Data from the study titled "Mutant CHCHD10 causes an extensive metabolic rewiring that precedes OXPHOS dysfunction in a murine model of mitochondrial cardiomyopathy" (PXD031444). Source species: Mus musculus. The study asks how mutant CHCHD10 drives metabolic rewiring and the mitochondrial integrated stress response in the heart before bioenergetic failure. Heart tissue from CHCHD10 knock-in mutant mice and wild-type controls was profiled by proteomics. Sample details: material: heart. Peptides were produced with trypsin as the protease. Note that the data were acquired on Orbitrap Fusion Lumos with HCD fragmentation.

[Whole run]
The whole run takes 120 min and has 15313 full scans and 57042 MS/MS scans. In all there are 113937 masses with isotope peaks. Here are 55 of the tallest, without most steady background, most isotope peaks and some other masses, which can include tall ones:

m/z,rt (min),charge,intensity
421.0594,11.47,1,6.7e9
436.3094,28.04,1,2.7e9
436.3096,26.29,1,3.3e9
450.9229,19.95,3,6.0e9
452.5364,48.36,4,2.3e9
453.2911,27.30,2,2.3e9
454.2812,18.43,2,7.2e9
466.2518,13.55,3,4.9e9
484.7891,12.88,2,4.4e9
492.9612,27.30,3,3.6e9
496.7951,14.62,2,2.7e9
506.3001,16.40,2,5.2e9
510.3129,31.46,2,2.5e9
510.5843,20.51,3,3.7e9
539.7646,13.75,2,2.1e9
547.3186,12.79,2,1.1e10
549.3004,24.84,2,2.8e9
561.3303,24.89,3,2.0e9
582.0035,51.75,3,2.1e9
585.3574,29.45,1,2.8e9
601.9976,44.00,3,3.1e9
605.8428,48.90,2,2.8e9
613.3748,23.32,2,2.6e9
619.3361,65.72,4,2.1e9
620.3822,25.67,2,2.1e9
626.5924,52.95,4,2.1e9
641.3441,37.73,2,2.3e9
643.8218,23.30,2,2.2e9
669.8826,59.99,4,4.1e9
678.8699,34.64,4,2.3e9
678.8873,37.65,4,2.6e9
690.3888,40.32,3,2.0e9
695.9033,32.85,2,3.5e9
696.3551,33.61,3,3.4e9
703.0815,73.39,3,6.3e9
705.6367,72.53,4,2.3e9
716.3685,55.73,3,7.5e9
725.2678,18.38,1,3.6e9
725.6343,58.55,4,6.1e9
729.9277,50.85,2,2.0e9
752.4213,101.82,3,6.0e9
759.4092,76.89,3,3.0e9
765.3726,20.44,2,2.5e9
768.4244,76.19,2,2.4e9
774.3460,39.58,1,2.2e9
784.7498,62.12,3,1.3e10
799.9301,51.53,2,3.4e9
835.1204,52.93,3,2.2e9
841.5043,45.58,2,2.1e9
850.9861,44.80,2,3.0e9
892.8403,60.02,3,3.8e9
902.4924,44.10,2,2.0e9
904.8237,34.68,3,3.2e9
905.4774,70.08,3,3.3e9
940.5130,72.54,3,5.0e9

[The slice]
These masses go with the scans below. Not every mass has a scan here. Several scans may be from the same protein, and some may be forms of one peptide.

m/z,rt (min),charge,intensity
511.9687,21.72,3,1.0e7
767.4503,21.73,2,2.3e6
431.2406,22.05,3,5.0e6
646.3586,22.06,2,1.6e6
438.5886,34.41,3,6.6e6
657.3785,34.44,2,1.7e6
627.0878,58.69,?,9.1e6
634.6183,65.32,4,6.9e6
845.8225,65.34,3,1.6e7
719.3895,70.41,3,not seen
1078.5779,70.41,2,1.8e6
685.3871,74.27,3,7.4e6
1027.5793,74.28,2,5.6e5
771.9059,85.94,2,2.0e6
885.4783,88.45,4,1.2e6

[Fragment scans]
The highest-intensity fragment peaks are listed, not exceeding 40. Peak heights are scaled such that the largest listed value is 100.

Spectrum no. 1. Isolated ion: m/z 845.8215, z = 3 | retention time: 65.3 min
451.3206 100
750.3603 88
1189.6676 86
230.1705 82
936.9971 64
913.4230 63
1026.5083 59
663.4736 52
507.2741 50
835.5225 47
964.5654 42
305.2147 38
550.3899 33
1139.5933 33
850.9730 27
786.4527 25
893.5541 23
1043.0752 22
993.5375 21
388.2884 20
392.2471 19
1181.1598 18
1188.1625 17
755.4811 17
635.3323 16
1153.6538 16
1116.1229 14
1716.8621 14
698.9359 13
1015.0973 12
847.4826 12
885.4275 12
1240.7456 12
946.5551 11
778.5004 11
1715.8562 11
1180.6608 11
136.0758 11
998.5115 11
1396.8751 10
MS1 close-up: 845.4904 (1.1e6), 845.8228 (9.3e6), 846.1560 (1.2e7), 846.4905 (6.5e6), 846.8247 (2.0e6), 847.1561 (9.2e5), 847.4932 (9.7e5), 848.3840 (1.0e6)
Ion assignments:
451.3206	y1 +K(+304.21)
550.3899	y2 +V
663.4736	y3 +L
778.5004	y4 +D
835.5225	y5 +G
964.5654	y6 +E
1396.8751	y7 +K(+304.21)
698.9359	y7^2
755.4811	y8^2 +L
893.5541	y10^2 +YI
1015.0973	y12^2 +QD
392.2471	b1 +(+304.21)-S
507.2741	b2 +D
635.3323	b3 +Q
750.3603	b4 +D
913.4230	b5 +Y
1026.5083	b6 +I
1139.5933	b7 +L
786.4527	b8^2 +K(+304.21)
850.9730	b9^2 +E
936.9971	b11^2 +GD
993.5375	b12^2 +L
1043.0752	b13^2 +V
946.5551	y6-H2O
885.4275	a5
998.5115	a6
136.0758	Y immonium
305.2147	tag ion
Hits:
  (+304.21)-SDQDYILK(+304.21)EGDLVK(+304.21) (prob. 0.99)
Source protein: Proliferation-associated protein 2G4 (Pa2g4, P50580)

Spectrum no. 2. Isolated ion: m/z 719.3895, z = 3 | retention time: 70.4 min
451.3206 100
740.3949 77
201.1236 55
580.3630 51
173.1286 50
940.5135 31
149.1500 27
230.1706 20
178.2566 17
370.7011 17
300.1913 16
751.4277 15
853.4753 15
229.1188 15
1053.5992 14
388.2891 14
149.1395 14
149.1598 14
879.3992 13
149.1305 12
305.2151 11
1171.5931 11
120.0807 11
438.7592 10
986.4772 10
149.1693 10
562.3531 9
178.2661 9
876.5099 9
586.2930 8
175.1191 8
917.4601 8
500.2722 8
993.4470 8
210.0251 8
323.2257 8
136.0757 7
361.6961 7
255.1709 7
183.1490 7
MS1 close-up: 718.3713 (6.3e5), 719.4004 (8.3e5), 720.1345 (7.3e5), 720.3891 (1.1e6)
Ion assignments:
451.3206	y1 +K(+304.21)
580.3630	y2 +E
740.3949	y3 +C(+57.02)
370.7011	y3^2
853.4753	y4 +L
940.5135	y5 +S
1053.5992	y6 +L
201.1236	b2 +SL
300.1913	b3 +V
500.2722	b5 +EA
917.4601	b10
562.3531	y2-H2O
361.6961	y3-H2O^2
986.4772	b11-H2O
173.1286	a2
229.1188	internal VE
305.2151	tag ion
Hits:
  SLVEASSSGVSVLSLC(+57.02)EK(+304.21) (prob. 0.99)
Source protein: Proliferation-associated protein 2G4 (Pa2g4, P50580)

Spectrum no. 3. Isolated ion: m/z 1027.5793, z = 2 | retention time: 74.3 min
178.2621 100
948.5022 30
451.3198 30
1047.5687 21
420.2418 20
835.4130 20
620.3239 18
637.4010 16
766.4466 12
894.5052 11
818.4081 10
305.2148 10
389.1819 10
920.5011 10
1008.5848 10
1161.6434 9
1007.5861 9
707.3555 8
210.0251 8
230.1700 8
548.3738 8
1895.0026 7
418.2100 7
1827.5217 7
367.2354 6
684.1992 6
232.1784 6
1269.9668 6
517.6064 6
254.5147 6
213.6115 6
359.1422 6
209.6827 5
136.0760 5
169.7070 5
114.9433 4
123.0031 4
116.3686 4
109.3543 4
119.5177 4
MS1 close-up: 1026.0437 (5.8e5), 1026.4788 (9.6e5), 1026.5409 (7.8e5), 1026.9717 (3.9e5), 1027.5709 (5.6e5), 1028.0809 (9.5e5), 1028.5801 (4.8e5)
Ion assignments:
451.3198	y1 +K(+304.21)
637.4010	y2 +W
766.4466	y3 +E
894.5052	y4 +Q
1007.5861	y5 +L
420.2418	b1 +(+304.21)-D
620.3239	b3 +AE
707.3555	b4 +S
835.4130	b5 +Q
948.5022	b6 +L
1047.5687	b7 +V
920.5011	a6
305.2148	tag ion
1008.5848	y5 iso1
Hits:
  (+304.21)-DAESQLVLQEWK(+304.21) (prob. 0.99)
Source protein: 5'-nucleotidase domain-containing protein 3 (Nt5dc3, Q3UHB1)

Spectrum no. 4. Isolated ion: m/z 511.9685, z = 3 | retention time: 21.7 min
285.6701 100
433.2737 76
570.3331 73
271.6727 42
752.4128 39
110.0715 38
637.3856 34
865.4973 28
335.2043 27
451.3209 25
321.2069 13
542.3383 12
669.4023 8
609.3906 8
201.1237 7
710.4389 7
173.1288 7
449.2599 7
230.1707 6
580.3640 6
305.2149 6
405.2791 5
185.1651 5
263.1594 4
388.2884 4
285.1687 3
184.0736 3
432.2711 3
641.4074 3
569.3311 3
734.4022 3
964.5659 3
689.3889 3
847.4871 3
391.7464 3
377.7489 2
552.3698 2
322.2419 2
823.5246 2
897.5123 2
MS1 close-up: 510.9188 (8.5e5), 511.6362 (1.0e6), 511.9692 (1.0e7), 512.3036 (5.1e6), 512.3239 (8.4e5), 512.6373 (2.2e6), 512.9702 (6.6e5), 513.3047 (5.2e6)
Ion assignments:
451.3209	y1 +K(+304.21)
580.3640	y2 +E
637.3856	y3 +G
752.4128	y4 +D
865.4973	y5 +I
964.5659	y6 +V
433.2737	b1 +(+304.21)-Q
570.3331	b2 +H
285.6701	b2^2
669.4023	b3 +V
335.2043	b3^2
391.7464	b4^2 +I
897.5123	b5 +D
449.2599	b5^2
734.4022	y4-H2O
847.4871	y5-H2O
405.2791	a1
542.3383	a2
641.4074	a3
110.0715	H immonium
305.2149	tag ion
Hits:
  (+304.21)-QHVIDGEK(+304.21) (prob. 0.99)
Source protein: Proliferation-associated protein 2G4 (Pa2g4, P50580)

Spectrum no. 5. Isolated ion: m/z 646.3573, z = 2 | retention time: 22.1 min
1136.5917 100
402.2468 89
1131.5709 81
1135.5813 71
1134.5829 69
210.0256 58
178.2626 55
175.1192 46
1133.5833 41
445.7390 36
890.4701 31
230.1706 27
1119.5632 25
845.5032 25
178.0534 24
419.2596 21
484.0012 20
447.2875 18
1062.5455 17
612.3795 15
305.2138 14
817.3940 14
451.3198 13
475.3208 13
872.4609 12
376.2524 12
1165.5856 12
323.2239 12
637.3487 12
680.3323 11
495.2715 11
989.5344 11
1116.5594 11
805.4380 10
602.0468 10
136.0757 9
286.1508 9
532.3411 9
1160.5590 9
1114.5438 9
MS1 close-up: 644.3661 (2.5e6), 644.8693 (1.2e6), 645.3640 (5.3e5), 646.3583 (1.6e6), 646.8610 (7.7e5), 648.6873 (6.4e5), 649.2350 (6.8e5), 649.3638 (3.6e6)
Ion assignments:
175.1192	y1 +R
402.2468	y3 +VQ
680.3323	y5 +YD
817.3940	y6 +H
475.3208	b2 +(+304.21)-GL
612.3795	b3 +H
890.4701	b5 +YD
445.7390	b5^2
989.5344	b6 +V
495.2715	b6^2
286.1508	y2-NH3
872.4609	b5-H2O
637.3487	prec-H2O^2
136.0757	Y immonium
305.2138	tag ion
Hits:
  (+304.21)-GLHYDVQR (prob. 0.98)
Source protein: 5'-nucleotidase domain-containing protein 3 (Nt5dc3, Q3UHB1)

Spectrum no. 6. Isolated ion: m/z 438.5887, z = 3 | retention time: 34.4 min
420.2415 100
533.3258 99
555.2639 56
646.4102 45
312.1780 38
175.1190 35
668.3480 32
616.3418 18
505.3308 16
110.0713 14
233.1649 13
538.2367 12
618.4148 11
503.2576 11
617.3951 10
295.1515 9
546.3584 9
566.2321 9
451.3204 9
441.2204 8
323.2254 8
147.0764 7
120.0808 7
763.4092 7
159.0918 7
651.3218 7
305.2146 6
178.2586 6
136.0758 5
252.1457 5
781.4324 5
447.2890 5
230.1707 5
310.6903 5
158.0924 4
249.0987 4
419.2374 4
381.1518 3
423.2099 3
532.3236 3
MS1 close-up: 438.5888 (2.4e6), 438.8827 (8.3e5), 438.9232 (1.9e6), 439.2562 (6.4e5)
Ion assignments:
175.1190	y1 +R
312.1780	y2 +H
441.2204	y3 +E
555.2639	y4 +N
668.3480	y5 +I
781.4324	y6 +L
420.2415	b1 +(+304.21)-D
533.3258	b2 +L
646.4102	b3 +L
158.0924	y1-NH3
295.1515	y2-NH3
423.2099	y3-H2O
538.2367	y4-NH3
651.3218	y5-NH3
505.3308	a2
618.4148	a3
381.1518	internal NEH
110.0713	H immonium
305.2146	tag ion
Hits:
  (+304.21)-DLLINEHR (prob. 0.98)
Source protein: 5'-nucleotidase domain-containing protein 3 (Nt5dc3, Q3UHB1)

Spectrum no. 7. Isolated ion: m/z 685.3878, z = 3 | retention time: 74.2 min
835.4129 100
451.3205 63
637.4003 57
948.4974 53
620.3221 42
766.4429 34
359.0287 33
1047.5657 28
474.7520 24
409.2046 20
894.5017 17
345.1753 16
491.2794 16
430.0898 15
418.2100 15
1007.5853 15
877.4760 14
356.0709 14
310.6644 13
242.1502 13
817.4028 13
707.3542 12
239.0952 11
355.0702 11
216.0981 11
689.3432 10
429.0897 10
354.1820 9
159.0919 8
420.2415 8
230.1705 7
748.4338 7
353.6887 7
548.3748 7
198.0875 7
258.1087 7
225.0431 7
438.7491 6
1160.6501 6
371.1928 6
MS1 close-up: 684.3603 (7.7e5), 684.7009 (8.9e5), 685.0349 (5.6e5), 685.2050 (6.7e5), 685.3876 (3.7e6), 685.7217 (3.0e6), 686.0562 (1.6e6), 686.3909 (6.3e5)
The same neutral mass as scan 3, at another charge and at about the same time. Shared peaks include scan 3's b5, b6, b7, y1, y2, y3, y4 and y5.
Ion assignments:
451.3205	y1 +K(+304.21)
637.4003	y2 +W
766.4429	y3 +E
894.5017	y4 +Q
1007.5853	y5 +L
420.2415	b1 +(+304.21)-D
491.2794	b2 +A
620.3221	b3 +E
707.3542	b4 +S
835.4129	b5 +Q
948.4974	b6 +L
1047.5657	b7 +V
1160.6501	b8 +L
748.4338	y3-H2O
877.4760	y4-NH3
438.7491	y4-H2O^2
689.3432	b4-H2O
817.4028	b5-H2O
198.0875	internal SQ-H2O
216.0981	internal SQ
242.1502	internal QL
258.1087	internal QE
371.1928	internal LQE
159.0919	W immonium
Hits:
  (+304.21)-DAESQLVLQEWK(+304.21) (prob. 0.99)
Source protein: 5'-nucleotidase domain-containing protein 3 (Nt5dc3, Q3UHB1)

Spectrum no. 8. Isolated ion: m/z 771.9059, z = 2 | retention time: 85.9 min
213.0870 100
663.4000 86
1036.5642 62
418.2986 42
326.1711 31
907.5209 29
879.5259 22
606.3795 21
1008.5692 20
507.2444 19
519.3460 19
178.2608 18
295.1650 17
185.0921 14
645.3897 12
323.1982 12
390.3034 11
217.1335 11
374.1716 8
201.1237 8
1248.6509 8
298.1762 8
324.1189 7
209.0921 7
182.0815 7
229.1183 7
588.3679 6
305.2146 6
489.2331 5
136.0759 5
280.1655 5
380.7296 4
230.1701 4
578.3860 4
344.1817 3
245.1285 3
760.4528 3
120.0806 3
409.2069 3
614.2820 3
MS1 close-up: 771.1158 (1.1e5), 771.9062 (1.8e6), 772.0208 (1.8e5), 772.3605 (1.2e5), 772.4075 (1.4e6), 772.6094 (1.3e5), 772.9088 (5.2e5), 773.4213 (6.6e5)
Ion assignments:
182.0815	y1 +Y
295.1650	y2 +L
507.2444	y4 +PD
418.2986	b1 +(+304.21)-I
519.3460	b2 +T
606.3795	b3 +S
663.4000	b4 +G
760.4528	b5 +P
907.5209	b6 +F
1036.5642	b7 +E
1248.6509	b9 +PD
489.2331	y4-H2O
588.3679	b3-H2O
645.3897	b4-H2O
390.3034	a1
578.3860	a3
879.5259	a6
1008.5692	a7
185.0921	internal PD-CO
201.1237	internal DL-CO
213.0870	internal PD
217.1335	internal PF-CO
229.1183	internal DL
245.1285	internal PF
326.1711	internal PDL
374.1716	internal PFE
120.0806	F immonium
136.0759	Y immonium
305.2146	tag ion
Hits:
  (+304.21)-ITSGPFEPDLY (prob. 0.99)
Source protein: Proliferation-associated protein 2G4 (Pa2g4, P50580)

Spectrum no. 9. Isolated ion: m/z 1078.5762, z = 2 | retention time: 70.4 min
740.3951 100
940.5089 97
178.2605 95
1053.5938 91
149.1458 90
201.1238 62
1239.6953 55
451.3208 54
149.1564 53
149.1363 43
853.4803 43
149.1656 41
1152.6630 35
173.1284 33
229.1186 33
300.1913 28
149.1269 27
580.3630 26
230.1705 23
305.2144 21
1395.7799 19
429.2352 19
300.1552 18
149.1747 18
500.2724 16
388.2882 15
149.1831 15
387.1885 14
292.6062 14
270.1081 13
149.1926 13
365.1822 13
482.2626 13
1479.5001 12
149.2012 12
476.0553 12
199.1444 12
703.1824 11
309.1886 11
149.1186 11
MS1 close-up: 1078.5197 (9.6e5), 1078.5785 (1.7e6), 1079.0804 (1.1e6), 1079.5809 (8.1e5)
The same neutral mass as scan 2, in a different charge state and at about the same time. The peaks in common include that scan's b3, b5, y1, y2, y3, y4, y5 and y6.
Ion assignments:
451.3208	y1 +K(+304.21)
580.3630	y2 +E
740.3951	y3 +C(+57.02)
853.4803	y4 +L
940.5089	y5 +S
1053.5938	y6 +L
1152.6630	y7 +V
1239.6953	y8 +S
1395.7799	y10 +GV
201.1238	b2 +SL
300.1913	b3 +V
429.2352	b4 +E
500.2724	b5 +A
482.2626	b5-H2O
173.1284	a2
229.1186	internal VE
300.1552	internal VEA
387.1885	internal VEAS
305.2144	tag ion
Hits:
  SLVEASSSGVSVLSLC(+57.02)EK(+304.21) (prob. 0.99)
Source protein: Proliferation-associated protein 2G4 (Pa2g4, P50580)

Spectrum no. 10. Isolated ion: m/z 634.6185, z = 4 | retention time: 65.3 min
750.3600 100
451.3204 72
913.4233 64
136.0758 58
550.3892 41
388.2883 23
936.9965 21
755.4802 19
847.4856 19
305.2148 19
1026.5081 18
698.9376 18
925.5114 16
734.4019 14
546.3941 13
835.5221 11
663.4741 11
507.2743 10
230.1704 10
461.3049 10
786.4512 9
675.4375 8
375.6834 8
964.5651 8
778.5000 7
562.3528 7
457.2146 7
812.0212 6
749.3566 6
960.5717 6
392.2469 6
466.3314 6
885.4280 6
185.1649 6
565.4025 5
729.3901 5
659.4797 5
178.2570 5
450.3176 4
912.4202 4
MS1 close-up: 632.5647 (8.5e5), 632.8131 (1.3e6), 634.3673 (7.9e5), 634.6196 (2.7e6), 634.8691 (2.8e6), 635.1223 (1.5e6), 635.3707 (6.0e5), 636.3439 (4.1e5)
Same neutral mass as scan 1, at another charge and at about the same time. The peaks in common include scan 1's y1, y2, y3, y4, y5, y6, y7^2 and y8^2.
Ion assignments:
451.3204	y1 +K(+304.21)
550.3892	y2 +V
663.4741	y3 +L
778.5000	y4 +D
835.5221	y5 +G
964.5651	y6 +E
698.9376	y7^2 +K(+304.21)
755.4802	y8^2 +L
812.0212	y9^2 +I
392.2469	b1 +(+304.21)-S
507.2743	b2 +D
750.3600	b4 +QD
913.4233	b5 +Y
1026.5081	b6 +I
786.4512	b8^2 +LK(+304.21)
936.9965	b11^2 +EGD
885.4280	a5
546.3941	internal LK(+304.21)
562.3528	internal K(+304.21)E
659.4797	internal ILK(+304.21)
675.4375	internal LK(+304.21)E
734.4019	internal K(+304.21)EGD
136.0758	Y immonium
305.2148	tag ion
Hits:
  (+304.21)-SDQDYILK(+304.21)EGDLVK(+304.21) (prob. 0.99)
Source protein: Proliferation-associated protein 2G4 (Pa2g4, P50580)

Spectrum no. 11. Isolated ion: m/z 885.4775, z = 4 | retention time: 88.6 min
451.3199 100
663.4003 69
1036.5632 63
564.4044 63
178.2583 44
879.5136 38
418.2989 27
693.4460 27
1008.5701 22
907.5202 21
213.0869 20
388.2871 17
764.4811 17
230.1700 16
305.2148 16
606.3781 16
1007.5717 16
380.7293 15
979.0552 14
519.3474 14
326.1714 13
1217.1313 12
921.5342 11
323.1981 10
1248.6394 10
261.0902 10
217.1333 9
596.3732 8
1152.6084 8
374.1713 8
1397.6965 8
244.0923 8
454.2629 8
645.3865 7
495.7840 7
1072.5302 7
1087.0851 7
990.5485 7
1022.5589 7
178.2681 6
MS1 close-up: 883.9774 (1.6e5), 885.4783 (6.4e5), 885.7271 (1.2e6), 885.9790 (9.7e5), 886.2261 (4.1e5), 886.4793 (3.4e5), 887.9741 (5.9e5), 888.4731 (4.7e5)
Compared with scan 8, this peptide measures about 1996.08 Da heavier. Shared peaks include scan 8's b1, b2, b3, b4, b6, b7 and b9.
Ion assignments:
451.3199	y1 +K(+304.21)
564.4044	y2 +L
693.4460	y3 +E
764.4811	y4 +A
879.5136	y5 +D
1007.5717	y6 +Q
418.2989	b1 +(+304.21)-I
519.3474	b2 +T
606.3781	b3 +S
663.4003	b4 +G
907.5202	b6 +PF
1036.5632	b7 +E
1248.6394	b9 +PD
979.0552	b12^2 +LYK(+304.21)
1022.5589	b13^2 +S
1087.0851	b14^2 +E
1152.6084	b15^2 +M
1217.1313	b16^2 +E
990.5485	y6-NH3
645.3865	b4-H2O
1008.5701	a7
213.0869	internal PD
244.0923	internal QD
261.0902	internal EM
326.1714	internal PDL
374.1713	internal PFE
596.3732	internal YK(+304.21)
921.5342	internal PDLYK(+304.21)
305.2148	tag ion
Hits:
  (+304.21)-ITSGPFEPDLYK(+304.21)SEMEVQDAELK(+304.21) (prob. 0.99)
Source protein: Proliferation-associated protein 2G4 (Pa2g4, P50580)

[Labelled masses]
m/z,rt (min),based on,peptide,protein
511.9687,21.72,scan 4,(+304.21)-QHVIDGEK(+304.21),Pa2g4
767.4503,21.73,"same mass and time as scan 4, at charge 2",(+304.21)-QHVIDGEK(+304.21),Pa2g4
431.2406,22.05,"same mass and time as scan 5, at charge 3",(+304.21)-GLHYDVQR,Nt5dc3
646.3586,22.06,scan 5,(+304.21)-GLHYDVQR,Nt5dc3
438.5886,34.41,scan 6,(+304.21)-DLLINEHR,Nt5dc3
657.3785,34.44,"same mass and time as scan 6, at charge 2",(+304.21)-DLLINEHR,Nt5dc3
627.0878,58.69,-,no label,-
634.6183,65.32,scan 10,(+304.21)-SDQDYILK(+304.21)EGDLVK(+304.21),Pa2g4
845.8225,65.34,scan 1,(+304.21)-SDQDYILK(+304.21)EGDLVK(+304.21),Pa2g4
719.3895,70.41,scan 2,SLVEASSSGVSVLSLC(+57.02)EK(+304.21),Pa2g4
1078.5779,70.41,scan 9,SLVEASSSGVSVLSLC(+57.02)EK(+304.21),Pa2g4
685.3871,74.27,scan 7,(+304.21)-DAESQLVLQEWK(+304.21),Nt5dc3
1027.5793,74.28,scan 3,(+304.21)-DAESQLVLQEWK(+304.21),Nt5dc3
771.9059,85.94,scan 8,(+304.21)-ITSGPFEPDLY,Pa2g4
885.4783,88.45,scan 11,(+304.21)-ITSGPFEPDLYK(+304.21)SEMEVQDAELK(+304.21),Pa2g4

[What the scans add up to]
- Scans 1, 2, 4, 8, 9, 10 and 11: 5 peptides of Proliferation-associated protein 2G4 (Pa2g4, P50580). These scans cover residues 34-51, 94-107, 192-199 and 333-355 of its 394 residues.
- Scans 3, 5, 6 and 7: 3 peptides of 5'-nucleotidase domain-containing protein 3 (Nt5dc3, Q3UHB1). These scans cover residues 122-129, 147-154 and 445-456 of its 546 residues.